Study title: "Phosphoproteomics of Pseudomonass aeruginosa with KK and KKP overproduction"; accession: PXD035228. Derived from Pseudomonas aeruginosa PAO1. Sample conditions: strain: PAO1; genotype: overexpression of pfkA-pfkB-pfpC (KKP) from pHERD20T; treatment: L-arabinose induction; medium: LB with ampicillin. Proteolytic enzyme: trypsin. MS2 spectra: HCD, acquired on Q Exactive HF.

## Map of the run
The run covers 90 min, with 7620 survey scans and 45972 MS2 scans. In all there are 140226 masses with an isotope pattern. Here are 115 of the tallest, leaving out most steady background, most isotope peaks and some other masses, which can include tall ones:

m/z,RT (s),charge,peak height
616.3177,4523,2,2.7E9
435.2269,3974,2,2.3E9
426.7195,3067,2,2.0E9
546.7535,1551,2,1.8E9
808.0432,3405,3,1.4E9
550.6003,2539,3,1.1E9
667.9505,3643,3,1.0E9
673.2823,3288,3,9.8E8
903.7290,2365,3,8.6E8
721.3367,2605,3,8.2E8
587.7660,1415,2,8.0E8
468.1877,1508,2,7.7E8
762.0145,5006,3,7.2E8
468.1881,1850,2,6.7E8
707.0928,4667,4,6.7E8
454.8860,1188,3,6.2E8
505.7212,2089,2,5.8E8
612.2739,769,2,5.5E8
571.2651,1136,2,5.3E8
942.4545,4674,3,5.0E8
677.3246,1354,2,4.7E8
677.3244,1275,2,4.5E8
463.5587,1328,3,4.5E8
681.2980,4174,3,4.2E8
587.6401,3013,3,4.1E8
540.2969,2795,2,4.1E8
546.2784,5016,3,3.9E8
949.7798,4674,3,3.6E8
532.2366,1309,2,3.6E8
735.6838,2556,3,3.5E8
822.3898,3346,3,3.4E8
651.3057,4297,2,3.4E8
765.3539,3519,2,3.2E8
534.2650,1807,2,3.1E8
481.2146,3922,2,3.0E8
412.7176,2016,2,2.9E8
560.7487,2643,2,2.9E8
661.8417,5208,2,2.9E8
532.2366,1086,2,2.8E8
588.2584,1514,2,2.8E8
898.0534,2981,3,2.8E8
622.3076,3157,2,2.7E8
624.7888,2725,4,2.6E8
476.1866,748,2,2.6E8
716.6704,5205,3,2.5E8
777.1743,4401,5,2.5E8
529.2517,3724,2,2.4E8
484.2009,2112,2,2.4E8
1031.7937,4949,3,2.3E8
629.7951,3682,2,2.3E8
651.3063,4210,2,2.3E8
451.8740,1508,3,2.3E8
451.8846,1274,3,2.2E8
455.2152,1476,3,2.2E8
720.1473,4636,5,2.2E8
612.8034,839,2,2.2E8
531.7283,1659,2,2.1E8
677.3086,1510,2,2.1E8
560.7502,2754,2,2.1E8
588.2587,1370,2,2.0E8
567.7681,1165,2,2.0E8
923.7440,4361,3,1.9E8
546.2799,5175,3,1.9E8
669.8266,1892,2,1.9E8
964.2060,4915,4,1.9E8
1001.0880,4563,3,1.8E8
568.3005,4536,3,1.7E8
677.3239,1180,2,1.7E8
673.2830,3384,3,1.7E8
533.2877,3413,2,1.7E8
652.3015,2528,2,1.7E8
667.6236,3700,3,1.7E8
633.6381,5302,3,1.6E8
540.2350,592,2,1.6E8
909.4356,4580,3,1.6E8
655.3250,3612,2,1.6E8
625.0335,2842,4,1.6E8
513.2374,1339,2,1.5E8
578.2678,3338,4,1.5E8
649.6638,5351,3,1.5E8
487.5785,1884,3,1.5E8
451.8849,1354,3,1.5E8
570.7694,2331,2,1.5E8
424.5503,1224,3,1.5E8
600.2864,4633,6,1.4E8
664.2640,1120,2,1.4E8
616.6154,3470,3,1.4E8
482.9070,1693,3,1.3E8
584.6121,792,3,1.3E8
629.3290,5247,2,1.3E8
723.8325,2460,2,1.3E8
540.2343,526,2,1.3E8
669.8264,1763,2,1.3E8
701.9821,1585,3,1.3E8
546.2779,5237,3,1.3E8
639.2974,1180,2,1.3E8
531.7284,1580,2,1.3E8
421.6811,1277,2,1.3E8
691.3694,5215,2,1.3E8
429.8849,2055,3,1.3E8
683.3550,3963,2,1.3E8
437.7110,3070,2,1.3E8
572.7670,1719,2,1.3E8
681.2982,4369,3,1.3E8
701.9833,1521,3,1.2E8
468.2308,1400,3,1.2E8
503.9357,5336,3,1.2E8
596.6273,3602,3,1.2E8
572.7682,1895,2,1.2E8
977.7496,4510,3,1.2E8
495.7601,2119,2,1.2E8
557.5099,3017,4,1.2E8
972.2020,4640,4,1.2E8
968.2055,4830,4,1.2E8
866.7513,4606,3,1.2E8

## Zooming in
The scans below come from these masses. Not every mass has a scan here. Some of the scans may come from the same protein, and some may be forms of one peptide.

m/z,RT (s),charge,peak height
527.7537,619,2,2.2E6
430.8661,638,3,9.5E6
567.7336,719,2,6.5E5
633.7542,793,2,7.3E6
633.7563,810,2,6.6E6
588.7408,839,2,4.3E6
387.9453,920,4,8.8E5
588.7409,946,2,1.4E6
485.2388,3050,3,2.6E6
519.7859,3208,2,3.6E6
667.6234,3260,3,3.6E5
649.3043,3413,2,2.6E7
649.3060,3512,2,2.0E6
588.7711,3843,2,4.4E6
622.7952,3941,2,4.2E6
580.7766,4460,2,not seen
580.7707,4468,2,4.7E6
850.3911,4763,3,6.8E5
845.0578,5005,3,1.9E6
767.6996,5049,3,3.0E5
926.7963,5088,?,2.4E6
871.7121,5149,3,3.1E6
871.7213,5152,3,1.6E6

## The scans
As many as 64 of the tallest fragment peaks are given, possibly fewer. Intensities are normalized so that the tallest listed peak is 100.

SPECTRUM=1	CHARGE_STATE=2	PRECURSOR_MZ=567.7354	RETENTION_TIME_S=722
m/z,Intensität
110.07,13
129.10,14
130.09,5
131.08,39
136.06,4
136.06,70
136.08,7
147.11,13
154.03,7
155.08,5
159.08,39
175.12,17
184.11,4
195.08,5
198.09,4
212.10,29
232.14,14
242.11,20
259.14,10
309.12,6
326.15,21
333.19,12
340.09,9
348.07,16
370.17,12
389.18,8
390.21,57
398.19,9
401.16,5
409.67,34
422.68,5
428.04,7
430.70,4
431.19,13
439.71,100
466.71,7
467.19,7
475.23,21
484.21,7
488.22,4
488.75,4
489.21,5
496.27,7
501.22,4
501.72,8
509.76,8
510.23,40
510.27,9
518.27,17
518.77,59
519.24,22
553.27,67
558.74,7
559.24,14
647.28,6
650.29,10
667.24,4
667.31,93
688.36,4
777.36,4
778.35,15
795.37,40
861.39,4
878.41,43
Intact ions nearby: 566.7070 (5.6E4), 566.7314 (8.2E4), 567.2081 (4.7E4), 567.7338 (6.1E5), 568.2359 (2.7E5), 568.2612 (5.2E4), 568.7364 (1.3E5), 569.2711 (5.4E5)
Peak assignments: y(1) at 175.12; y(2) at 232.14; y(3) at 333.19; y(4) at 390.21; y(5) at 553.27; y(6) at 667.31; y(7) at 795.37; y(7)²⁺ at 398.19; b(2) at 159.08; b(3) at 340.09; y(6)-NH3 at 650.29; y(7)-H2O at 777.36; y(7)-NH3 at 778.35; y(7)-H2O²⁺ at 389.18; y(8)-H3PO4 at 878.41; y(8)-H3PO4²⁺ at 439.71; y(9)-H3PO4²⁺ at 475.23; b(3)-H3PO4 at 242.11; b(4)-H3PO4 at 370.17; b(5)-H3PO4 at 484.21; b(6)-H3PO4 at 647.28; a(2) at 131.08; immonium Y at 136.08
Match: SAT[Phospho]QNYGTGR
Estimated confidence: 99%
Other candidates: none found
Protein: Small ribosomal subunit protein uS9 (rpsI, Q9HVY3)

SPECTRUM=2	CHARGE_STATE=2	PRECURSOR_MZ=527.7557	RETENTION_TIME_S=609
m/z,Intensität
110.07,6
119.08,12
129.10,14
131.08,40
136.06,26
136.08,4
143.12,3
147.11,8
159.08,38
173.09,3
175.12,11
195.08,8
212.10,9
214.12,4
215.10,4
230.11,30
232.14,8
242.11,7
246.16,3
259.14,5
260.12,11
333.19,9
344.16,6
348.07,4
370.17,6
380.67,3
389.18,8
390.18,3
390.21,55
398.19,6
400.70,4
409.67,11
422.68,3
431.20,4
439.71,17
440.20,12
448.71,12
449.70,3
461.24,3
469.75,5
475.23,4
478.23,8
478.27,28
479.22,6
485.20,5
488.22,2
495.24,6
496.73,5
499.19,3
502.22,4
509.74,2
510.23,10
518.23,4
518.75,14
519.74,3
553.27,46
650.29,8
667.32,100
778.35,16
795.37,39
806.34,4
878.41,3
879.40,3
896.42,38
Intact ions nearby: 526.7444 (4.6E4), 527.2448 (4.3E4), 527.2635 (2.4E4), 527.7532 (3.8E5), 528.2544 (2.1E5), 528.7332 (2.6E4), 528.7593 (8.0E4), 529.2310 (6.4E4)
Relative to scan 1, this peptide measures about 79.96 Da lighter. Recurring here: scan 1's y(1), y(2), y(3), y(4), y(5), y(6), y(7) and y(7)²⁺. Shifted by that mass: scan 1's b(3) to 260.12.
Peak assignments: y(1) at 175.12; y(2) at 232.14; y(3) at 333.19; y(4) at 390.21; y(5) at 553.27; y(6) at 667.32; y(7) at 795.37; y(7)²⁺ at 398.19; y(8) at 896.42; y(8)²⁺ at 448.71; b(2) at 159.08; b(3) at 260.12; b(5) at 502.22; y(6)-NH3 at 650.29; y(7)-NH3 at 778.35; y(7)-H2O²⁺ at 389.18; y(8)-H2O at 878.41; y(8)-NH3 at 879.40; y(8)-H2O²⁺ at 439.71; y(8)-NH3²⁺ at 440.20; y(9)-H2O²⁺ at 475.23; b(3)-H2O at 242.11; b(4)-H2O at 370.17; b(5)-NH3 at 485.20; a(2) at 131.08; parent-H2O²⁺ at 518.75; int AT at 173.09; int TQ-H2O at 212.10; int TQ at 230.11; int TQN at 344.16; immonium Y at 136.08
Match: SATQNYGTGR
Estimated confidence: 90%
Other candidates: none found
Protein: Small ribosomal subunit protein uS9 (rpsI, Q9HVY3)

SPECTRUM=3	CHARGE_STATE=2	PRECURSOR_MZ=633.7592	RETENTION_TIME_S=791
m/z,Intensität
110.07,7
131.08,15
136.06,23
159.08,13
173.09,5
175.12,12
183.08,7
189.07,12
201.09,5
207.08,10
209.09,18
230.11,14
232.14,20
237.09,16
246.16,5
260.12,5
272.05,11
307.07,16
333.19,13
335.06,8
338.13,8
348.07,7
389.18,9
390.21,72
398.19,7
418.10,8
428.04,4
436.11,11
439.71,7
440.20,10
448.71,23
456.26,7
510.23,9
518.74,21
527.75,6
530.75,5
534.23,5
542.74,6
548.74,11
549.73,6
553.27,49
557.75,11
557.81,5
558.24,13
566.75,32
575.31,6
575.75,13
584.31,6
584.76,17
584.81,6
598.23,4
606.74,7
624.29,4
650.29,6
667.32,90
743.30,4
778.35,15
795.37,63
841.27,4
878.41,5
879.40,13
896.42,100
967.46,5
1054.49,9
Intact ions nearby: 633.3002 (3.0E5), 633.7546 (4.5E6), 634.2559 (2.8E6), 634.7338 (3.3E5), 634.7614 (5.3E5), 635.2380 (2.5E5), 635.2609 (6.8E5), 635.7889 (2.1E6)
Peak assignments: y(1) at 175.12; y(2) at 232.14; y(3) at 333.19; y(4) at 390.21; y(5) at 553.27; y(6) at 667.32; y(7) at 795.37; y(7)²⁺ at 398.19; y(8) at 896.42; y(8)²⁺ at 448.71; y(9) at 967.46; y(6)-NH3 at 650.29; y(7)-NH3 at 778.35; y(7)-H2O²⁺ at 389.18; y(8)-H2O at 878.41; y(8)-NH3 at 879.40; y(8)-H2O²⁺ at 439.71; y(8)-NH3²⁺ at 440.20; y(10)-H3PO4²⁺ at 518.74; int GT-CO at 131.08; int GT at 159.08; int AT at 173.09; int TQ at 230.11
Match: MS[Phospho]ATQNYGTGR with an M+1 precursor
Estimated confidence: 99%
Other candidates: none found
Protein: Small ribosomal subunit protein uS9 (rpsI, Q9HVY3)

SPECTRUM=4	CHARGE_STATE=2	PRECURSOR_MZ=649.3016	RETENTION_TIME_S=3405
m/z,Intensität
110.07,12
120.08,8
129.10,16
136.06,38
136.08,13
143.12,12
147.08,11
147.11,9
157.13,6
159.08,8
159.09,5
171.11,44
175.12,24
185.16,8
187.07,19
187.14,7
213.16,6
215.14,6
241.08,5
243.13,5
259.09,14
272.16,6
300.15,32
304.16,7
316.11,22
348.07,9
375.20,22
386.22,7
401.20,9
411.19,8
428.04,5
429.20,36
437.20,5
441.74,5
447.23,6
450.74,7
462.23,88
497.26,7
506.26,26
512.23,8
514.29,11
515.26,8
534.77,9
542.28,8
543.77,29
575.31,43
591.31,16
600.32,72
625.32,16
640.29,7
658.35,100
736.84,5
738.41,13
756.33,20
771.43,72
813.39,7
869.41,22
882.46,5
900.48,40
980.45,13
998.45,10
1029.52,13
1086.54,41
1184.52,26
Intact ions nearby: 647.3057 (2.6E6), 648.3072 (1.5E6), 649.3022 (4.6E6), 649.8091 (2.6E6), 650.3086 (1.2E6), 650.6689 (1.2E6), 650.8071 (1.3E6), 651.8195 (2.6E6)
Peak assignments: y(1) at 175.12; y(2) at 304.16; y(3) at 375.20; y(4) at 462.23; y(5) at 575.31; y(6) at 756.33; y(7) at 869.41; y(8) at 998.45; y(10) at 1184.52; b(2) at 171.11; b(3) at 300.15; b(4) at 429.20; b(5) at 542.28; y(6)-H3PO4 at 658.35; y(7)-H3PO4 at 771.43; y(7)-H3PO4²⁺ at 386.22; y(8)-H3PO4 at 900.48; y(8)-H2O at 980.45; y(8)-H3PO4²⁺ at 450.74; y(9)-H3PO4 at 1029.52; y(10)-H3PO4 at 1086.54; y(10)-H3PO4²⁺ at 543.77; b(4)-H2O at 411.19; b(6)-H3PO4 at 625.32; b(7)-H3PO4 at 738.41; a(2) at 143.12; a(3) at 272.16; a(4) at 401.20; a(5) at 514.29; parent-H3PO4²⁺ at 600.32; parent-H2O²⁺ at 640.29; int SA at 159.08; int GE at 187.07; int EL-CO at 215.14; int EE-H2O at 241.08; int EL at 243.13; int EE at 259.09; int GEE at 316.11
Match: LGEELT[Phospho]LSAER
Estimated confidence: 99%
Other candidates: none found
Protein: Serine/threonine phosphoprotein phosphatase Stp1 (stp1, Q9I355)

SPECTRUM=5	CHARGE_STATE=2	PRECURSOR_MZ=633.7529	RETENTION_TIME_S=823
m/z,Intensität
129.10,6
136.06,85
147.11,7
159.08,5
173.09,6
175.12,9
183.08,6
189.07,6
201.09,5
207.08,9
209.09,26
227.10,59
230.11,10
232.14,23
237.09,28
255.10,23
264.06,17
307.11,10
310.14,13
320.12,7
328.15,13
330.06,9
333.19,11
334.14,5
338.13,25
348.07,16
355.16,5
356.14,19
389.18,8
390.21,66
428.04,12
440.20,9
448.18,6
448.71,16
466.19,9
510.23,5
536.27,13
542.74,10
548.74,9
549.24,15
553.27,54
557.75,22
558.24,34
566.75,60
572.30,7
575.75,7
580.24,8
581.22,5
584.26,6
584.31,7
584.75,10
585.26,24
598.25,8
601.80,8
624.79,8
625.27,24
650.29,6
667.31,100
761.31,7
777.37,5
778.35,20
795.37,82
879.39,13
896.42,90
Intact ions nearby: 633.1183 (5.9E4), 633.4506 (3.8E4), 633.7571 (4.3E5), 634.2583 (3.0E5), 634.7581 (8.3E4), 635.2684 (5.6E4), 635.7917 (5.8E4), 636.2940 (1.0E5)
Peak assignments: y(1) at 175.12; y(2) at 232.14; y(3) at 333.19; y(4) at 390.21; y(5) at 553.27; y(6) at 667.31; y(7) at 795.37; y(8) at 896.42; y(8)²⁺ at 448.71; y(6)-NH3 at 650.29; y(7)-H2O at 777.37; y(7)-NH3 at 778.35; y(7)-H2O²⁺ at 389.18; y(8)-NH3 at 879.39; y(8)-NH3²⁺ at 440.20; parent-H3PO4²⁺ at 584.26; int GT at 159.08; int AT at 173.09; int TQ at 230.11
Match: MS[Phospho]ATQNYGTGR with an M+1 precursor
Estimated confidence: 99%
Other candidates: none found
Protein: Small ribosomal subunit protein uS9 (rpsI, Q9HVY3)

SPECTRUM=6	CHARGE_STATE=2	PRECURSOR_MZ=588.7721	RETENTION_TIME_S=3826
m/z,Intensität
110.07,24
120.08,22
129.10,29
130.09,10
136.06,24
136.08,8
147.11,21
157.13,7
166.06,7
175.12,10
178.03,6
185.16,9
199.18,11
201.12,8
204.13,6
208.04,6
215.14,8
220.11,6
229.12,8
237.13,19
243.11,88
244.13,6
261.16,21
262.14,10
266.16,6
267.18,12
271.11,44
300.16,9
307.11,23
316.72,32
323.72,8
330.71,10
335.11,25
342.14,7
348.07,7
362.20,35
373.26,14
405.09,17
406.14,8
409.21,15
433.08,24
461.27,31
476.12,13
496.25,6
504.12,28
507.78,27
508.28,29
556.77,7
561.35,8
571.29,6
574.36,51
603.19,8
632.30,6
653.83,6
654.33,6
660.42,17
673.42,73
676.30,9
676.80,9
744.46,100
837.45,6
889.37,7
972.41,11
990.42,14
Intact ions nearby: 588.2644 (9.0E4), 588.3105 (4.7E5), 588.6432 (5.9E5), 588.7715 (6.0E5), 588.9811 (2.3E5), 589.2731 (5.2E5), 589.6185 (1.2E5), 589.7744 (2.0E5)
Peak assignments: y(1) at 147.11; y(2) at 204.13; y(3) at 261.16; y(4) at 362.20; y(5) at 461.27; y(6) at 574.36; y(7) at 673.42; y(8) at 744.46; b(2) at 433.08; b(3) at 504.12; b(4) at 603.19; y(1)-H2O at 129.10; y(1)-NH3 at 130.09; y(3)-NH3 at 244.13; a(2) at 405.09; a(3) at 476.12; parent-CH4SO²⁺ at 556.77; immonium Y at 136.08
Match: [Acetyl]-M[Oxidation]Y[Phospho]AVIVTGGK
Estimated confidence: 99%
Other candidates: none found
Protein: Large ribosomal subunit protein bL21 (rplU, Q9HVL6)

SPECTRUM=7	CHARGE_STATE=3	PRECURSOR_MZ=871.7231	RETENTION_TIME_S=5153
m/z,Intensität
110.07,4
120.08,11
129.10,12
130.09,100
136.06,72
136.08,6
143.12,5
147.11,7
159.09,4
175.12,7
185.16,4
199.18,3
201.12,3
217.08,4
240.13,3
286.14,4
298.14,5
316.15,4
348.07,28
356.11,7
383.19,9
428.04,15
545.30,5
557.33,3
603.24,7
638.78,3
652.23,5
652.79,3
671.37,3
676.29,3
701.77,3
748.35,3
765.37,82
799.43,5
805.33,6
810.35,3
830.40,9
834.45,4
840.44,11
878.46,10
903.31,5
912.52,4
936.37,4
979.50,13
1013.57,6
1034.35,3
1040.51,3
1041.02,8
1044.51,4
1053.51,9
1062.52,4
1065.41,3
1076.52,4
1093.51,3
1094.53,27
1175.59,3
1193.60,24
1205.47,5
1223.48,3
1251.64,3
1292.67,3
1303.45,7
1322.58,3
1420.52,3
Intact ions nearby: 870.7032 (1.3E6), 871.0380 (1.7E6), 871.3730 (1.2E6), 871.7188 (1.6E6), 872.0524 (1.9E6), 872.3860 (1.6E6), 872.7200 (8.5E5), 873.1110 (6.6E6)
Peak assignments: y(1) at 175.12; y(6) at 765.37; y(6)²⁺ at 383.19; y(7) at 878.46; y(8) at 979.50; y(9) at 1094.53; y(10) at 1193.60; y(11) at 1292.67; b(7) at 903.31; b(8) at 1034.35; b(12) at 1420.52; y(6)-NH3 at 748.35; y(9)-H2O at 1076.52; y(10)-H2O at 1175.59; b(6)-H3PO4 at 676.29; b(7)-H3PO4 at 805.33; b(8)-H3PO4 at 936.37; b(9)-H3PO4 at 1065.41; b(11)-H3PO4 at 1223.48; b(11)-H2O at 1303.45; b(11)-H2O²⁺ at 652.23; b(12)-H2O²⁺ at 701.77; int VDT-H2O at 298.14; int VDT at 316.15; immonium F at 120.08
Match: S[Phospho]KEDSFEMEGTVVDTLPNTMFR
Estimated confidence: 50%
Other candidates: SKEDS[Phospho]FEMEGTVVDTLPNTMFR (confidence 40%)
Same sequence; the site is what is uncertain.
Protein: Translation initiation factor IF-1 (infA, P65116)

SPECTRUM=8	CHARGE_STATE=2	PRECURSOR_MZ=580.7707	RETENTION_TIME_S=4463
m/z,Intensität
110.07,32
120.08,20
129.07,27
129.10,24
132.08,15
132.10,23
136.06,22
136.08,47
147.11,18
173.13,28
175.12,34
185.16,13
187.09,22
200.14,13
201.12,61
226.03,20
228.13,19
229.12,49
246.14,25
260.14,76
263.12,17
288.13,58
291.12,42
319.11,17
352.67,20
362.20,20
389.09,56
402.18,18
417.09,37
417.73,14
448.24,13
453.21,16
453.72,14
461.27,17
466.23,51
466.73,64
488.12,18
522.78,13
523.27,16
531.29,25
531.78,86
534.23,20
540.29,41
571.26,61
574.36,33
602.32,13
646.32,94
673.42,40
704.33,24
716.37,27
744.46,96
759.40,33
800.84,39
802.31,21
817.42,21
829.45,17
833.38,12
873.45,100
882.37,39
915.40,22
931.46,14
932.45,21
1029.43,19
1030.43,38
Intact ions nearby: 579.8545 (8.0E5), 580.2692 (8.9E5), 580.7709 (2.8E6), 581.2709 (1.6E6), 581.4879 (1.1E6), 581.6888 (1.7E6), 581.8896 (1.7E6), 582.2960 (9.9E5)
Against scan 6, the neutral mass is about 16.00 Da lighter. The peaks in common include scan 6's y(1), y(4), y(5), y(6), y(7) and y(8). Moved by the same mass: that scan's b(2) to 417.09, b(3) to 488.12.
Peak assignments: y(1) at 147.11; y(4) at 362.20; y(5) at 461.27; y(6) at 574.36; y(7) at 673.42; y(8) at 744.46; b(2) at 417.09; b(3) at 488.12; y(1)-H2O at 129.10; b(7)-H2O at 882.37; a(2) at 389.09; parent-H3PO4²⁺ at 531.78; immonium Y at 136.08
Match: [Acetyl]-MY[Phospho]AVIVTGGK
Estimated confidence: 99%
Other candidates: none found
Protein: Large ribosomal subunit protein bL21 (rplU, Q9HVL6)

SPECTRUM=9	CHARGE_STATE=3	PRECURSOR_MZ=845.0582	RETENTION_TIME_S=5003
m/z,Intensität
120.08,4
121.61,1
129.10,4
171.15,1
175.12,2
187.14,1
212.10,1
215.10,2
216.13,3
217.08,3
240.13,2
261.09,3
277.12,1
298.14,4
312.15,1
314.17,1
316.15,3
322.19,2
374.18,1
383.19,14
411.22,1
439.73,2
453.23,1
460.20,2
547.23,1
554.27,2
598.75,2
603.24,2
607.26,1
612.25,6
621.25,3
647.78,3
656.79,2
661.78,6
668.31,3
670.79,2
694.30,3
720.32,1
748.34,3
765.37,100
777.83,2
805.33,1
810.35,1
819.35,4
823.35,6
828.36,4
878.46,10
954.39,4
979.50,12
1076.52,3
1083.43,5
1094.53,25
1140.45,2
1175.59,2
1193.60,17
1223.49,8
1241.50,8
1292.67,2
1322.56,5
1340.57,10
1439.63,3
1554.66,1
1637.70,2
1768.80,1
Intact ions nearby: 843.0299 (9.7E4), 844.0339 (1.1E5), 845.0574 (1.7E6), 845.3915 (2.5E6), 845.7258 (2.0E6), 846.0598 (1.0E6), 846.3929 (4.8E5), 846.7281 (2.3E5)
Peak assignments: y(1) at 175.12; y(2) at 322.19; y(3) at 453.23; y(4) at 554.27; y(5) at 668.31; y(6) at 765.37; y(6)²⁺ at 383.19; y(7) at 878.46; y(7)²⁺ at 439.73; y(8) at 979.50; y(9) at 1094.53; y(10) at 1193.60; y(11) at 1292.67; b(2) at 216.13; b(4) at 460.20; b(5) at 547.23; b(6) at 694.30; b(7) at 823.35; b(8) at 954.39; b(9) at 1083.43; b(10) at 1140.45; b(11) at 1241.50; b(11)²⁺ at 621.25; b(12) at 1340.57; b(12)²⁺ at 670.79; b(13) at 1439.63; b(13)²⁺ at 720.32; b(14) at 1554.66; b(14)²⁺ at 777.83; b(15)²⁺ at 828.36; b(16) at 1768.80; y(6)-NH3 at 748.34; y(6)-H2O²⁺ at 374.18; y(9)-H2O at 1076.52; y(10)-H2O at 1175.59; b(7)-H2O at 805.33; b(11)-H2O at 1223.49; b(11)-H2O²⁺ at 612.25; b(12)-H2O at 1322.56; b(12)-H2O²⁺ at 661.78; b(15)-H2O at 1637.70; b(15)-H2O²⁺ at 819.35; int PN at 212.10; int VD at 215.10; int DT at 217.08; int EM at 261.09; int FE at 277.12; int VDT-H2O at 298.14; int VVD at 314.17; int VDT at 316.15; immonium F at 120.08
Match: SKEDSFEMEGTVVDTLPNTMFR
Estimated confidence: 99%
Other candidates: none found
Protein: Translation initiation factor IF-1 (infA, P65116)

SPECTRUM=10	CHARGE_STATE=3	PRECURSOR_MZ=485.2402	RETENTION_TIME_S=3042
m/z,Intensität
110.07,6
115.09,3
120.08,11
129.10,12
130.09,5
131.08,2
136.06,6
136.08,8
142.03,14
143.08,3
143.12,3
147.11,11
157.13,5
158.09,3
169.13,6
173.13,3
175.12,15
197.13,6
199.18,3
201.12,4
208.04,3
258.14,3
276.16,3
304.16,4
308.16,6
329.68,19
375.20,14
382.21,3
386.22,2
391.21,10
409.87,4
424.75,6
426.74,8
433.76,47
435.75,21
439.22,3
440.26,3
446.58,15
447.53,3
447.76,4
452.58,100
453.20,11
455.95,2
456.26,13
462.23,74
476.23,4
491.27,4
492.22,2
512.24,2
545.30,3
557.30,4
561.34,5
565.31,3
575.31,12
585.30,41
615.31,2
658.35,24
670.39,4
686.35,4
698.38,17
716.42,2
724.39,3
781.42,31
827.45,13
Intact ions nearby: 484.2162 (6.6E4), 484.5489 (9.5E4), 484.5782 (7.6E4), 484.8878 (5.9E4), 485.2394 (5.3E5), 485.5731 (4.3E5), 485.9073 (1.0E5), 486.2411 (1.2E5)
Against scan 4, the neutral mass is about 156.11 Da heavier. Shared peaks include that scan's y(1), y(2), y(3), y(4) and y(5). Shifted by that mass: that scan's b(3) to 456.26 (b(4) here), b(4) to 585.30 (b(5) here), b(5) to 698.38 (b(6) here).
Peak assignments: y(1) at 175.12; y(2) at 304.16; y(3) at 375.20; y(4) at 462.23; y(5) at 575.31; b(4) at 456.26; b(5) at 585.30; b(6) at 698.38; y(1)-NH3 at 158.09; y(5)-H2O at 557.30; y(6)-H3PO4 at 658.35; y(6)-H3PO4²⁺ at 329.68; y(7)-H3PO4²⁺ at 386.22; b(7)-H3PO4 at 781.42; b(7)-H3PO4²⁺ at 391.21; b(8)-H3PO4²⁺ at 447.76; b(9)-H3PO4²⁺ at 491.27; a(6) at 670.39; parent-H3PO4³⁺ at 452.58; int LS-CO at 173.13; int LS at 201.12
Match: RLGEELT[Phospho]LSAER
Estimated confidence: 99%
Other candidates: none found
Protein: Serine/threonine phosphoprotein phosphatase Stp1 (stp1, Q9I355)

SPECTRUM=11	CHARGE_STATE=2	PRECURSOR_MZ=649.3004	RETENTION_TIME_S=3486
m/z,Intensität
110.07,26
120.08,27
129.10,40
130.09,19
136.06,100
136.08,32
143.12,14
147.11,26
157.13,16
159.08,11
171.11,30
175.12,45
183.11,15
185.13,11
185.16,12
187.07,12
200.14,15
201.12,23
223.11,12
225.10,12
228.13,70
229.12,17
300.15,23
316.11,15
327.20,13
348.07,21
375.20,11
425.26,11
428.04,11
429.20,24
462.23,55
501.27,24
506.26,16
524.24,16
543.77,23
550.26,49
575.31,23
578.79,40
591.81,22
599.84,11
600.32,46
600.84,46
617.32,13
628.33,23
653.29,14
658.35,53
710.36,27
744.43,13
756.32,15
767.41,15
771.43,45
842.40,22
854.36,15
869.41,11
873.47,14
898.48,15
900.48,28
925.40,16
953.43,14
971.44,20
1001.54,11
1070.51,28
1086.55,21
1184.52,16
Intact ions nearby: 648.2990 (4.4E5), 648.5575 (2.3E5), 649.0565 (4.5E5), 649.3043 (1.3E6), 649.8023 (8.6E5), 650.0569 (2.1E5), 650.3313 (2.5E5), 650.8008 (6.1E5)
Same precursor as scan 4. Recurring here: that scan's b(4), y(1), y(3), y(4), y(5), y(6), y(7) and y(10).
Peak assignments: y(1) at 175.12; y(3) at 375.20; y(4) at 462.23; y(5) at 575.31; y(6) at 756.32; y(7) at 869.41; y(10) at 1184.52; b(2) at 171.11; b(3) at 300.15; b(4) at 429.20; y(6)-H3PO4 at 658.35; y(7)-H3PO4 at 771.43; y(8)-H3PO4 at 900.48; y(10)-H3PO4 at 1086.55; y(10)-H3PO4²⁺ at 543.77; a(2) at 143.12; int GEE at 316.11
Match: LGEELT[Phospho]LSAER
Estimated confidence: 99%
Other candidates: none found
Protein: Serine/threonine phosphoprotein phosphatase Stp1 (stp1, Q9I355)

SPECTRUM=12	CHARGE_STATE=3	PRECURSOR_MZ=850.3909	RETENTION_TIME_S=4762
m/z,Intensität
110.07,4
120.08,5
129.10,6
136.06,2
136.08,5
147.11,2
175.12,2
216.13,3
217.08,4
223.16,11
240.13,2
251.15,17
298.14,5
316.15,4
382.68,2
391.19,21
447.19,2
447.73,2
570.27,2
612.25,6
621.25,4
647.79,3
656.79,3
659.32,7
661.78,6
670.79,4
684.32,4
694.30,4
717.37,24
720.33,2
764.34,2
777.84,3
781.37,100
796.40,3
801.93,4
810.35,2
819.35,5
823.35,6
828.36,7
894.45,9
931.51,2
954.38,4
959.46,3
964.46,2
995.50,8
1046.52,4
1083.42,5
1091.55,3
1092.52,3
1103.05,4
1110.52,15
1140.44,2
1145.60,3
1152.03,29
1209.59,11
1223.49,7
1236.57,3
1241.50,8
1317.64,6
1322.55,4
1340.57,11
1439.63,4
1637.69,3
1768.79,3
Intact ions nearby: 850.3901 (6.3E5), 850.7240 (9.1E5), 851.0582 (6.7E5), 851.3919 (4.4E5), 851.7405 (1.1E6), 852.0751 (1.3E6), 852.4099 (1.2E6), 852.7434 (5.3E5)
Compared with scan 9, the neutral mass is about 16.00 Da heavier. Recurring here: scan 9's b(12), b(12)²⁺, b(13), b(13)²⁺, b(14)²⁺, b(15)²⁺, b(16) and y(1). Shifted by that mass, divided by the ion's charge: scan 9's y(4) to 570.27, y(5) to 684.32, y(6) to 781.37, y(6)²⁺ to 391.19, y(7) to 894.45.
Peak assignments: y(1) at 175.12; y(4) at 570.27; y(5) at 684.32; y(6) at 781.37; y(6)²⁺ at 391.19; y(7) at 894.45; y(7)²⁺ at 447.73; y(8) at 995.50; y(9) at 1110.52; y(10) at 1209.59; b(2) at 216.13; b(6) at 694.30; b(7) at 823.35; b(8) at 954.38; b(9) at 1083.42; b(10) at 1140.44; b(11) at 1241.50; b(11)²⁺ at 621.25; b(12) at 1340.57; b(12)²⁺ at 670.79; b(13) at 1439.63; b(13)²⁺ at 720.33; b(14)²⁺ at 777.84; b(15)²⁺ at 828.36; b(16) at 1768.79; y(6)-CH4SO at 717.37; y(6)-NH3 at 764.34; y(6)-NH3²⁺ at 382.68; y(9)-CH4SO at 1046.52; y(9)-H2O at 1092.52; y(10)-CH4SO at 1145.60; b(11)-H2O at 1223.49; b(11)-H2O²⁺ at 612.25; b(12)-H2O at 1322.55; b(12)-H2O²⁺ at 661.78; b(15)-H2O at 1637.69; b(15)-H2O²⁺ at 819.35; int DT at 217.08; int VDT-H2O at 298.14; int VDT at 316.15; immonium F at 120.08
Match: SKEDSFEMEGTVVDTLPNTM[Oxidation]FR
Estimated confidence: 99%
Other candidates: none found
Protein: Translation initiation factor IF-1 (infA, P65116)

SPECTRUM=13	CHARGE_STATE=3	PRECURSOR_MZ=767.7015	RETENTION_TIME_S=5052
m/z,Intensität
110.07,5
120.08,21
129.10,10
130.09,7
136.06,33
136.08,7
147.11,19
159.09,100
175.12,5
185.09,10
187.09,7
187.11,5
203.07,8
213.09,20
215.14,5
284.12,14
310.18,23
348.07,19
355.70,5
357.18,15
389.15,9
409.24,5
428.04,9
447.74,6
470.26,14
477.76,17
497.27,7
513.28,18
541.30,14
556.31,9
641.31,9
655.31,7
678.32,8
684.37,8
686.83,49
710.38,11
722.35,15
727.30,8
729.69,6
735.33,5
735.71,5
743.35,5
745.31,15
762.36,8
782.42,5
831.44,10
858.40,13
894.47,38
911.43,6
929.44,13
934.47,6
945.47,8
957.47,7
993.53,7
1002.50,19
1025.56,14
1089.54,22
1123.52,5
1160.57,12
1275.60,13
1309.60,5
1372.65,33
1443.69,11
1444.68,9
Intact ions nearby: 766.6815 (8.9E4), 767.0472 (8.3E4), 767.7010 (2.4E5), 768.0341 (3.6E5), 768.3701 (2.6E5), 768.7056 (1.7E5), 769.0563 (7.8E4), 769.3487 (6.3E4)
Peak assignments: y(1) at 147.11; y(2) at 310.18; y(3) at 409.24; y(4) at 556.31; y(5) at 684.37; y(6) at 831.44; y(7) at 945.47; y(8) at 1002.50; y(9) at 1089.54; y(10) at 1160.57; y(11) at 1275.60; y(12) at 1372.65; y(12)²⁺ at 686.83; y(13) at 1443.69; y(13)²⁺ at 722.35; b(2) at 203.07; b(3) at 389.15; b(7) at 745.31; b(8) at 858.40; b(9) at 929.44; y(1)-H2O at 129.10; y(1)-NH3 at 130.09; y(12)-NH3²⁺ at 678.32; b(7)-H2O at 727.30; b(9)-H2O at 911.43; int PS at 185.09; int PD at 213.09; int APD at 284.12; int PSTA at 357.18; int PSTAI at 470.26; int PSTAIA at 541.30; immonium F at 120.08; immonium Y at 136.08; immonium W at 159.09
Match: SDWPSTAIAPDASGNFQFVYK
Estimated confidence: 99%
Other candidates: none found
Protein: Chitin-binding protein CbpD (cbpD, Q9I589) (or a close relative)

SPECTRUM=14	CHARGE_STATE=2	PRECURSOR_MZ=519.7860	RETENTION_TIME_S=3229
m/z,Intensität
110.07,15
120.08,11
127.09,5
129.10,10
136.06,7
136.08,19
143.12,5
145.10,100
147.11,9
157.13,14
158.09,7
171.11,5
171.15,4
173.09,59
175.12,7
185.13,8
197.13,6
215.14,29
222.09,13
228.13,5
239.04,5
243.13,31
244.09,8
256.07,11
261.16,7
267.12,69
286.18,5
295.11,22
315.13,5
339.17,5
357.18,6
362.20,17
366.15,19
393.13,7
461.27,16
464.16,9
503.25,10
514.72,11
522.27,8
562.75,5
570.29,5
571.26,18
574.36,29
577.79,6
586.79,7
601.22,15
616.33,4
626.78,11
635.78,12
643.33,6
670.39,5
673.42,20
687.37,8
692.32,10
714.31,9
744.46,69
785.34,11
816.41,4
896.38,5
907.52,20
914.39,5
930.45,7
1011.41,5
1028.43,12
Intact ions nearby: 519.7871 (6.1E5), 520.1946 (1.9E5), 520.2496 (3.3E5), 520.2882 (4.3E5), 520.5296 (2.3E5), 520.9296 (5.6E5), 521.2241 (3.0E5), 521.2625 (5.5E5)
Compared with scan 8, this peptide measures about 121.97 Da lighter. Shared peaks include that scan's y(1), y(4), y(5), y(6), y(7) and y(8). Shifted by that mass: that scan's b(2) to 295.11, b(3) to 366.15.
Peak assignments: y(1) at 147.11; y(3) at 261.16; y(4) at 362.20; y(5) at 461.27; y(6) at 574.36; y(7) at 673.42; y(8) at 744.46; y(9) at 907.52; b(2) at 295.11; b(3) at 366.15; y(1)-H2O at 129.10; a(2) at 267.12; immonium Y at 136.08
Match: MYAVIVTGGK
Estimated confidence: 99%
Other candidates: none found
Protein: Large ribosomal subunit protein bL21 (rplU, Q9HVL6)

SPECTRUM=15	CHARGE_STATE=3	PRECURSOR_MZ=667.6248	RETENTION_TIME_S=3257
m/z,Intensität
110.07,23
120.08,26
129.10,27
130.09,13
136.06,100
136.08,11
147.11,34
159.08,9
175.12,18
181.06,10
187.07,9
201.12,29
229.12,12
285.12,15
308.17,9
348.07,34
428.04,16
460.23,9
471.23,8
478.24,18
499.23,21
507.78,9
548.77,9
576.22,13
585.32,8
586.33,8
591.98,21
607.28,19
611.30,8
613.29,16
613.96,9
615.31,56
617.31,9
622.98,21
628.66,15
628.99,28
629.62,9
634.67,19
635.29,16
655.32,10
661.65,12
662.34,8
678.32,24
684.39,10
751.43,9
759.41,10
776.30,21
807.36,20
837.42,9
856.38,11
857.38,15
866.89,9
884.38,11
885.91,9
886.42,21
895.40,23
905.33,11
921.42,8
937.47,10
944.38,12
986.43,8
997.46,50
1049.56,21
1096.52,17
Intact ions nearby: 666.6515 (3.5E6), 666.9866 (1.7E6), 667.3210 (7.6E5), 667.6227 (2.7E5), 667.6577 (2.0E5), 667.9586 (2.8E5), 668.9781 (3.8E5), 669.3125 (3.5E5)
Peak assignments: y(1) at 175.12; y(4) at 576.22; y(6) at 776.30; y(7) at 905.33; y(16)²⁺ at 944.38; b(9) at 997.46; b(9)²⁺ at 499.23; b(10) at 1096.52; b(10)²⁺ at 548.77; b(11)²⁺ at 613.29; y(4)-H3PO4 at 478.24; y(5)-H3PO4 at 607.28; y(6)-H3PO4 at 678.32; y(7)-H3PO4 at 807.36; y(15)-H3PO4²⁺ at 866.89; y(16)-H3PO4²⁺ at 895.40; immonium F at 120.08
Match: IGDERPEAEVEAEFSS[Phospho]R
Estimated confidence: 70%
Other candidates: IGDERPEAEVEAEFS[Phospho]SR (confidence 25%)
Same sequence; the site is what is uncertain.
Protein: Phosphotransferase system, HPr-related protein (PA1870, Q9I2M6)

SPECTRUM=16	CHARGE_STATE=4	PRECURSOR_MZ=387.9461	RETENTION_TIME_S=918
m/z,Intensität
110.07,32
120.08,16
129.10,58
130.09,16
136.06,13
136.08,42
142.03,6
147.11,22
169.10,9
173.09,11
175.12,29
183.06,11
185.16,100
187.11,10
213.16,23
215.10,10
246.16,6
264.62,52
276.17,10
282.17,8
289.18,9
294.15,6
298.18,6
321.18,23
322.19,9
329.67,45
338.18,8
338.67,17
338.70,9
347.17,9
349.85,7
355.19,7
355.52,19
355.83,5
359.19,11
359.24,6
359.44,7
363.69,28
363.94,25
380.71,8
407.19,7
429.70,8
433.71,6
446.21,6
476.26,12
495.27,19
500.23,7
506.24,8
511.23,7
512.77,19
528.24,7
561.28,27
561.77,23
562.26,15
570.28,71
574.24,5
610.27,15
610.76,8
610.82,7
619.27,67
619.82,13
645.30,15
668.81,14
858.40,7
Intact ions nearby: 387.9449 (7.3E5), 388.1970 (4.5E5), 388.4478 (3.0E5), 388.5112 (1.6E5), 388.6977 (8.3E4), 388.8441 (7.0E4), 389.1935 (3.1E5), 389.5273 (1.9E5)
Peak assignments: y(1) at 147.11; y(6) at 858.40; y(6)²⁺ at 429.70; y(7)²⁺ at 511.23; y(9)²⁺ at 619.27; y(10)²⁺ at 668.81; y(10)³⁺ at 446.21; b(2) at 213.16; y(1)-H2O at 129.10; y(1)-NH3 at 130.09; y(4)-H3PO4 at 495.27; y(6)-H3PO4²⁺ at 380.71; y(8)-H3PO4²⁺ at 512.77; y(9)-H3PO4²⁺ at 570.28; y(9)-H2O²⁺ at 610.27; y(9)-NH3²⁺ at 610.76; y(10)-H3PO4²⁺ at 619.82; a(2) at 185.16; int VD-CO at 187.11; int VD at 215.10; immonium H at 110.07; immonium Y at 136.08
Match: VIVDTYHKT[Phospho]QHK
Estimated confidence: 90%
Other candidates: none found
Protein: NH(3)-dependent NAD(+) synthetase (nadE, Q9HUP3)

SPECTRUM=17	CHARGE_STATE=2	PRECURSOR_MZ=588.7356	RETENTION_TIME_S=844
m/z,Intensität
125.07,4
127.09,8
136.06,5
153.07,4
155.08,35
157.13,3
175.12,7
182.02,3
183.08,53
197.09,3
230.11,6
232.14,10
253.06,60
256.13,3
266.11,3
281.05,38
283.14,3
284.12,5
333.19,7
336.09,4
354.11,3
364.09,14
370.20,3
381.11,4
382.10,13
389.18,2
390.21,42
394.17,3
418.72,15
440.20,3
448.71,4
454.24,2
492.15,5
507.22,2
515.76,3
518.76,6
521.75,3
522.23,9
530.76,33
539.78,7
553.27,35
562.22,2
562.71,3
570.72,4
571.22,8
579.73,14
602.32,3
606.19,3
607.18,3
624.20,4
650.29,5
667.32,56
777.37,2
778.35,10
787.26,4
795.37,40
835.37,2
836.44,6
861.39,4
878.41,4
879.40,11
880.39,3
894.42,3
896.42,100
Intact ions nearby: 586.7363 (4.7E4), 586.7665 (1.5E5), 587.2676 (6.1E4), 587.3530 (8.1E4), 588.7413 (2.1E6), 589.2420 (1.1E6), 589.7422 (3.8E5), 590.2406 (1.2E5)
Relative to scan 1, this peptide measures about 42.00 Da heavier. Shared peaks include that scan's y(1), y(2), y(3), y(4), y(5), y(6) and y(7). Shifted by that mass: scan 1's b(3) to 382.10.
Peak assignments: y(1) at 175.12; y(2) at 232.14; y(3) at 333.19; y(4) at 390.21; y(5) at 553.27; y(6) at 667.32; y(7) at 795.37; y(8) at 896.42; y(8)²⁺ at 448.71; b(2) at 281.05; b(3) at 382.10; b(5) at 624.20; b(6) at 787.26; y(6)-NH3 at 650.29; y(7)-H2O at 777.37; y(7)-NH3 at 778.35; y(7)-H2O²⁺ at 389.18; y(8)-H2O at 878.41; y(8)-NH3 at 879.40; y(8)-NH3²⁺ at 440.20; b(2)-H3PO4 at 183.08; b(3)-H3PO4 at 284.12; b(3)-H2O at 364.09; b(4)-H2O at 492.15; b(5)-H2O at 606.19; b(5)-NH3 at 607.18; a(1) at 182.02; a(2) at 253.06; a(3) at 354.11; parent-H2O²⁺ at 579.73; int TQ at 230.11; int TQNY at 507.22
Match: [Acetyl]-S[Phospho]ATQNYGTGR
Estimated confidence: 99%
Other candidates: none found
Protein: Small ribosomal subunit protein uS9 (rpsI, Q9HVY3)

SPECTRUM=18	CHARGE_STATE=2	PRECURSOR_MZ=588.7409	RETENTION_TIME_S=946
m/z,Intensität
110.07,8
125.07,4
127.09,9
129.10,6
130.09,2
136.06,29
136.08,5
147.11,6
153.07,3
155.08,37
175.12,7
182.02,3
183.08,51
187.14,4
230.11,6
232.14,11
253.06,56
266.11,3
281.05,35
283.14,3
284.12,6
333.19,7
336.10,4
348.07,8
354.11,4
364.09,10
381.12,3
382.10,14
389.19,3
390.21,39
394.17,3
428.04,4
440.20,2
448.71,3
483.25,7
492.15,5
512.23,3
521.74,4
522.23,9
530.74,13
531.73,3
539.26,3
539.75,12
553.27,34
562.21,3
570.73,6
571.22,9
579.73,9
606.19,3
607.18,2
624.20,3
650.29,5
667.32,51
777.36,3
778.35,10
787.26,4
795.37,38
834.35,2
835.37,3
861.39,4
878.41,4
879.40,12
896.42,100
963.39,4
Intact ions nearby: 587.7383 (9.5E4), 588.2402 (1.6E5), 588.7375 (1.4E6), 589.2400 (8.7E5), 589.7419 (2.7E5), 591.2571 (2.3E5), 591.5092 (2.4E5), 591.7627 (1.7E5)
Same precursor as scan 17, but 2 min later. Recurring here: scan 17's y(2), y(3), y(4), y(5), y(6), y(7), y(8) and y(8)²⁺.
Peak assignments: y(1) at 175.12; y(2) at 232.14; y(3) at 333.19; y(4) at 390.21; y(5) at 553.27; y(6) at 667.32; y(7) at 795.37; y(8) at 896.42; y(8)²⁺ at 448.71; b(2) at 281.05; b(3) at 382.10; b(5) at 624.20; b(6) at 787.26; y(6)-NH3 at 650.29; y(7)-H2O at 777.36; y(7)-NH3 at 778.35; y(7)-H2O²⁺ at 389.19; y(8)-H2O at 878.41; y(8)-NH3 at 879.40; y(8)-NH3²⁺ at 440.20; b(2)-H3PO4 at 183.08; b(3)-H3PO4 at 284.12; b(3)-H2O at 364.09; b(4)-H2O at 492.15; b(5)-H2O at 606.19; b(5)-NH3 at 607.18; a(1) at 182.02; a(2) at 253.06; a(3) at 354.11; parent-H3PO4²⁺ at 539.75; parent-H2O²⁺ at 579.73; int TQ at 230.11; immonium Y at 136.08
Match: [Acetyl]-S[Phospho]ATQNYGTGR
Estimated confidence: 99%
Other candidates: none found
Protein: Small ribosomal subunit protein uS9 (rpsI, Q9HVY3)

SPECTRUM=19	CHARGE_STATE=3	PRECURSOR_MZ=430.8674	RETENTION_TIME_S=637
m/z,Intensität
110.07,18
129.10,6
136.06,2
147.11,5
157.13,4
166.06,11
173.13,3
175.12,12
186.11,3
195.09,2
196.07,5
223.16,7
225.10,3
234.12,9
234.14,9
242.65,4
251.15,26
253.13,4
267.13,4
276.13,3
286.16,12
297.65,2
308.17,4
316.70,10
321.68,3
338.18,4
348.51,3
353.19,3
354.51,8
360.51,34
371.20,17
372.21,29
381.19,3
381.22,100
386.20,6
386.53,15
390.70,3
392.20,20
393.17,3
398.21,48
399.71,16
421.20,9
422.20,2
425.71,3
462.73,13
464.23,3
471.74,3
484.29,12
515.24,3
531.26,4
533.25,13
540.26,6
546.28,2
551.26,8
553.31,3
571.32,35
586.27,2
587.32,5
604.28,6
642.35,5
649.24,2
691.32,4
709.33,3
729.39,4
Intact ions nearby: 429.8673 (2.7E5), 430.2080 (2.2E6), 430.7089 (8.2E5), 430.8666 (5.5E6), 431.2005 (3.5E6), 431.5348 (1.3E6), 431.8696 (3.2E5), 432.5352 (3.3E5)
Peak assignments: y(1) at 147.11; y(2) at 234.14; y(3) at 371.20; y(3)²⁺ at 186.11; y(4) at 484.29; y(4)²⁺ at 242.65; y(5) at 571.32; y(5)²⁺ at 286.16; y(6) at 642.35; y(6)²⁺ at 321.68; y(7) at 729.39; y(11)³⁺ at 393.17; b(2) at 251.15; b(3) at 308.17; b(6) at 649.24; y(1)-H2O at 129.10; y(3)-H2O at 353.19; y(5)-H2O at 553.31; y(8)-H3PO4²⁺ at 399.71; y(10)-H3PO4²⁺ at 471.74; y(11)-H3PO4²⁺ at 540.26; b(5)-H3PO4 at 464.23; b(6)-H3PO4 at 551.26; b(6)-H3PO4²⁺ at 276.13; b(8)-H3PO4 at 709.33; a(2) at 223.16; parent-H3PO4³⁺ at 398.21; int HG at 195.09; int HS at 225.10; int SLH at 338.18; immonium H at 110.07
Match: LHGSS[Phospho]SASLHSK
Estimated confidence: 80%
Other candidates: LHGS[Phospho]SSASLHSK (confidence 15%)
Same sequence; the site is what is uncertain.
Protein: PLD phosphodiesterase domain-containing protein (PA5310, Q9HTP4)

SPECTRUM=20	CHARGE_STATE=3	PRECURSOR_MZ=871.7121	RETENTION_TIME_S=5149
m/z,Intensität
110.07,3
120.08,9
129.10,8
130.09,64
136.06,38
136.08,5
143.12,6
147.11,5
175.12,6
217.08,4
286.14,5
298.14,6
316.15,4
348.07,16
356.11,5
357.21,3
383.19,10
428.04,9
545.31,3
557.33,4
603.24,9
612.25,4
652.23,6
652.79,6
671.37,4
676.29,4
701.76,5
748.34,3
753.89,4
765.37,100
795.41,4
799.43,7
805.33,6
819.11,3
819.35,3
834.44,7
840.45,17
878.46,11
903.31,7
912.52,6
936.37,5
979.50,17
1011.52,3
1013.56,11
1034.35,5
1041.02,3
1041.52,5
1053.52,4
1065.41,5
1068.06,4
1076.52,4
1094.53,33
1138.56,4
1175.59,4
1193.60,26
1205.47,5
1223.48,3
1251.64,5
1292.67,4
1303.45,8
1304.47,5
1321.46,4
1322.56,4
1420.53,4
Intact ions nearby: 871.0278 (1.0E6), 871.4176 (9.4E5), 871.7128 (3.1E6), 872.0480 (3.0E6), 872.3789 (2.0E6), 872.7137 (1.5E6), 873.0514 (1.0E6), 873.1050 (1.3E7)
Relative to scan 9, the neutral mass is about 79.96 Da heavier. Recurring here: that scan's y(1), y(6), y(6)²⁺, y(7), y(8), y(9), y(10) and y(11). Moved by the same mass: that scan's b(7) to 903.31, b(8) to 1034.35, b(11) to 1321.46, b(12) to 1420.53.
Peak assignments: y(1) at 175.12; y(6) at 765.37; y(6)²⁺ at 383.19; y(7) at 878.46; y(8) at 979.50; y(9) at 1094.53; y(10) at 1193.60; y(11) at 1292.67; b(7) at 903.31; b(8) at 1034.35; b(11) at 1321.46; b(12) at 1420.53; y(6)-NH3 at 748.34; y(9)-H2O at 1076.52; y(10)-H2O at 1175.59; b(6)-H3PO4 at 676.29; b(7)-H3PO4 at 805.33; b(8)-H3PO4 at 936.37; b(9)-H3PO4 at 1065.41; b(11)-H3PO4 at 1223.48; b(11)-H2O at 1303.45; b(11)-H3PO4²⁺ at 612.25; b(11)-H2O²⁺ at 652.23; b(12)-H3PO4 at 1322.56; b(12)-H2O²⁺ at 701.76; b(15)-H3PO4²⁺ at 819.35; int DT at 217.08; int VDT-H2O at 298.14; int VDT at 316.15; int GTVV at 357.21; immonium F at 120.08
Match: SKEDS[Phospho]FEMEGTVVDTLPNTMFR
Estimated confidence: 55%
Other candidates: S[Phospho]KEDSFEMEGTVVDTLPNTMFR (confidence 45%)
Same sequence; the site is what is uncertain.
Protein: Translation initiation factor IF-1 (infA, P65116)

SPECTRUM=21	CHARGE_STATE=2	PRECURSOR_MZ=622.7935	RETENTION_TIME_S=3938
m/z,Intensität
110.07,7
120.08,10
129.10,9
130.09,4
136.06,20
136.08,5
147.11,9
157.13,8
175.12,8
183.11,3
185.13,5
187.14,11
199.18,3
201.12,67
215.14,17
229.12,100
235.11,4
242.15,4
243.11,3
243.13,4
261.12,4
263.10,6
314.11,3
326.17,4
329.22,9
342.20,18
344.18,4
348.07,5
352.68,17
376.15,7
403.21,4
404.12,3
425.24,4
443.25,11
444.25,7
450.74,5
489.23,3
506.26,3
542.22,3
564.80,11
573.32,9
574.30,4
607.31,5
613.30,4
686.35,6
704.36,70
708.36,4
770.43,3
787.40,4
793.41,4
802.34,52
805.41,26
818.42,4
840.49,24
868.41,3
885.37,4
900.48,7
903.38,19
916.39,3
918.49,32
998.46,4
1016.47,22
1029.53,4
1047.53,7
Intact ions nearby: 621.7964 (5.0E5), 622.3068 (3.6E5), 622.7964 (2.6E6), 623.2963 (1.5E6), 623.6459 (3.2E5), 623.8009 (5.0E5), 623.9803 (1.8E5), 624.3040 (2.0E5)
Peak assignments: y(1) at 147.11; y(2) at 314.11; y(4) at 542.22; y(6) at 802.34; y(7) at 903.38; y(8) at 1016.47; b(2) at 229.12; b(3) at 342.20; b(4) at 443.25; y(1)-H2O at 129.10; y(1)-NH3 at 130.09; y(3)-H3PO4 at 329.22; y(4)-H3PO4 at 444.25; y(5)-H3PO4 at 607.31; y(6)-H3PO4 at 704.36; y(6)-H3PO4²⁺ at 352.68; y(7)-H3PO4 at 805.41; y(7)-H2O at 885.37; y(7)-H3PO4²⁺ at 403.21; y(8)-H3PO4 at 918.49; y(8)-H2O at 998.46; y(9)-H3PO4 at 1047.53; b(4)-H2O at 425.24; a(2) at 201.12; int LT-CO at 187.14; int LT at 215.14; int EL at 243.13; int ELT-H2O at 326.17; int ELT at 344.18; int PYD at 376.15; int PYDL at 489.23; immonium Y at 136.08
Match: VELTPYDLS[Phospho]K
Estimated confidence: 99%
Other candidates: none found
Protein: Translation initiation factor IF-1 (infA, P65116)

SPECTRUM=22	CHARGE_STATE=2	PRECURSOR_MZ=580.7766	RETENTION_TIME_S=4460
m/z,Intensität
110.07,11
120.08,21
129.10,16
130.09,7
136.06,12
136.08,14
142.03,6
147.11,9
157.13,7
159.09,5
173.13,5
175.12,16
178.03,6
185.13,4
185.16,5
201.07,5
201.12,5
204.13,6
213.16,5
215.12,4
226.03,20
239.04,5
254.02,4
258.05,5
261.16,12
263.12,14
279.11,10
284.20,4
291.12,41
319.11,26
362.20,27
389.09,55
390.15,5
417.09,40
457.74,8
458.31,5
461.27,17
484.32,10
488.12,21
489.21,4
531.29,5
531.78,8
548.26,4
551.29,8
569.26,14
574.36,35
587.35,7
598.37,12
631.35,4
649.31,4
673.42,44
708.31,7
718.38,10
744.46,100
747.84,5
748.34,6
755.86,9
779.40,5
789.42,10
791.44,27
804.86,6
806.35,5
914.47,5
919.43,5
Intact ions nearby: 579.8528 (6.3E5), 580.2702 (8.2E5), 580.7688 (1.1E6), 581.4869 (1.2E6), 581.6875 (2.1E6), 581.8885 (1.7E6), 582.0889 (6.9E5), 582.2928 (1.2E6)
The same precursor as scan 8 and at about the same time. The peaks in common include that scan's b(2), b(3), y(1), y(4), y(5), y(6), y(7) and y(8).
Peak assignments: y(1) at 147.11; y(2) at 204.13; y(3) at 261.16; y(4) at 362.20; y(5) at 461.27; y(6) at 574.36; y(7) at 673.42; y(8) at 744.46; b(2) at 417.09; b(3) at 488.12; y(1)-H2O at 129.10; y(1)-NH3 at 130.09; a(2) at 389.09; int VT-CO at 173.13; int VI-CO at 185.16; int VT at 201.12; int VI at 213.16; int AVI at 284.20; immonium Y at 136.08
Match: [Acetyl]-MY[Phospho]AVIVTGGK
Estimated confidence: 99%
Other candidates: none found
Protein: Large ribosomal subunit protein bL21 (rplU, Q9HVL6)

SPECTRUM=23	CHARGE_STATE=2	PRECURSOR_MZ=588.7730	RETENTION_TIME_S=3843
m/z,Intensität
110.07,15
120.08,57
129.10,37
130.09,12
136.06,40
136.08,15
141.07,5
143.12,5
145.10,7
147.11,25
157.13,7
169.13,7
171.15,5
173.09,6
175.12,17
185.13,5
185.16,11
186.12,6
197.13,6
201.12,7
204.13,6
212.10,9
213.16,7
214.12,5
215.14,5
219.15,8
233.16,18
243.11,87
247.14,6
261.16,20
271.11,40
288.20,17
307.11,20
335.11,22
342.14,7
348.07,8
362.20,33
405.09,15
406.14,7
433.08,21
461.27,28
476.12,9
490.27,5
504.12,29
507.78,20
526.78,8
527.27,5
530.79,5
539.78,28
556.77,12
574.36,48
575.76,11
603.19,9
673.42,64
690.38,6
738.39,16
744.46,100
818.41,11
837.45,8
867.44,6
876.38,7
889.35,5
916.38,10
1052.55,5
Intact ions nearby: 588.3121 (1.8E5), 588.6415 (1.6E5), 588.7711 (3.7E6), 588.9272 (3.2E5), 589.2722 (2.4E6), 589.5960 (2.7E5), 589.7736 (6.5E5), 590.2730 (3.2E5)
The same precursor as scan 6 and at about the same time. The peaks in common include that scan's y(1), y(2), y(3), y(4), y(5), y(6), y(7) and y(8).
Peak assignments: y(1) at 147.11; y(2) at 204.13; y(3) at 261.16; y(4) at 362.20; y(5) at 461.27; y(6) at 574.36; y(7) at 673.42; y(8) at 744.46; b(2) at 433.08; b(3) at 504.12; b(4) at 603.19; b(7) at 916.38; y(1)-H2O at 129.10; y(1)-NH3 at 130.09; y(2)-H2O at 186.12; a(2) at 405.09; a(3) at 476.12; parent-H3PO4²⁺ at 539.78; parent-CH4SO²⁺ at 556.77; int VI-CO at 185.16; int VT at 201.12; int VI at 213.16; immonium Y at 136.08
Match: [Acetyl]-M[Oxidation]Y[Phospho]AVIVTGGK
Estimated confidence: 99%
Other candidates: none found
Protein: Large ribosomal subunit protein bL21 (rplU, Q9HVL6)

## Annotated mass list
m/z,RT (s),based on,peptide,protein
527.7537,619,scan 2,SATQNYGTGR,rpsI
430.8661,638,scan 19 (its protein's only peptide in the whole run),LHGSS[Phospho]SASLHSK (site uncertain),PLD phosphodiesterase domain-containing protein (Q9HTP4) (rests on one peptide)
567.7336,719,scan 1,SAT[Phospho]QNYGTGR,rpsI
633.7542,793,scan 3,MS[Phospho]ATQNYGTGR with an M+1 precursor,rpsI
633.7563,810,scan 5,MS[Phospho]ATQNYGTGR with an M+1 precursor,rpsI
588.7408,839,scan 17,[Acetyl]-S[Phospho]ATQNYGTGR,rpsI
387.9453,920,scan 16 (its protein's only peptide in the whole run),VIVDTYHKT[Phospho]QHK,nadE (rests on one peptide)
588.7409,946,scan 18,[Acetyl]-S[Phospho]ATQNYGTGR,rpsI
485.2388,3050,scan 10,RLGEELT[Phospho]LSAER,stp1
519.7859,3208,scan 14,MYAVIVTGGK,rplU
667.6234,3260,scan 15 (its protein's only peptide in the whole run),IGDERPEAEVEAEFSS[Phospho]R (site uncertain),"Phosphotransferase system, HPr-related protein (Q9I2M6) (rests on one peptide)"
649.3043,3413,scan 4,LGEELT[Phospho]LSAER,stp1
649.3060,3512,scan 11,LGEELT[Phospho]LSAER,stp1
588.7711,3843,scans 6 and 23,[Acetyl]-M[Oxidation]Y[Phospho]AVIVTGGK,rplU
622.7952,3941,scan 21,VELTPYDLS[Phospho]K,infA
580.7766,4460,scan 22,[Acetyl]-MY[Phospho]AVIVTGGK,rplU
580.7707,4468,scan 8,[Acetyl]-MY[Phospho]AVIVTGGK,rplU
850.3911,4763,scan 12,SKEDSFEMEGTVVDTLPNTM[Oxidation]FR,infA
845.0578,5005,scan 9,SKEDSFEMEGTVVDTLPNTMFR,infA
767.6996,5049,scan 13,SDWPSTAIAPDASGNFQFVYK,cbpD (or a close relative)
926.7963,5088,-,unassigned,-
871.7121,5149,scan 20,SKEDS[Phospho]FEMEGTVVDTLPNTMFR (site uncertain),infA
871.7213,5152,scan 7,S[Phospho]KEDSFEMEGTVVDTLPNTMFR (site uncertain),infA

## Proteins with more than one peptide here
- Scans 1, 2, 3, 5, 17 and 18: 2 peptides of Small ribosomal subunit protein uS9 (rpsI, Q9HVY3). These scans cover residues 1-11 of its 130 residues.
- Scans 4, 10 and 11: 2 peptides of Serine/threonine phosphoprotein phosphatase Stp1 (stp1, Q9I355). These scans cover residues 84-95 of its 242 residues.
- Scans 7, 9, 12, 20 and 21: 2 peptides of Translation initiation factor IF-1 (infA, P65116). These scans cover residues 2-23 and 55-64 of its 72 residues.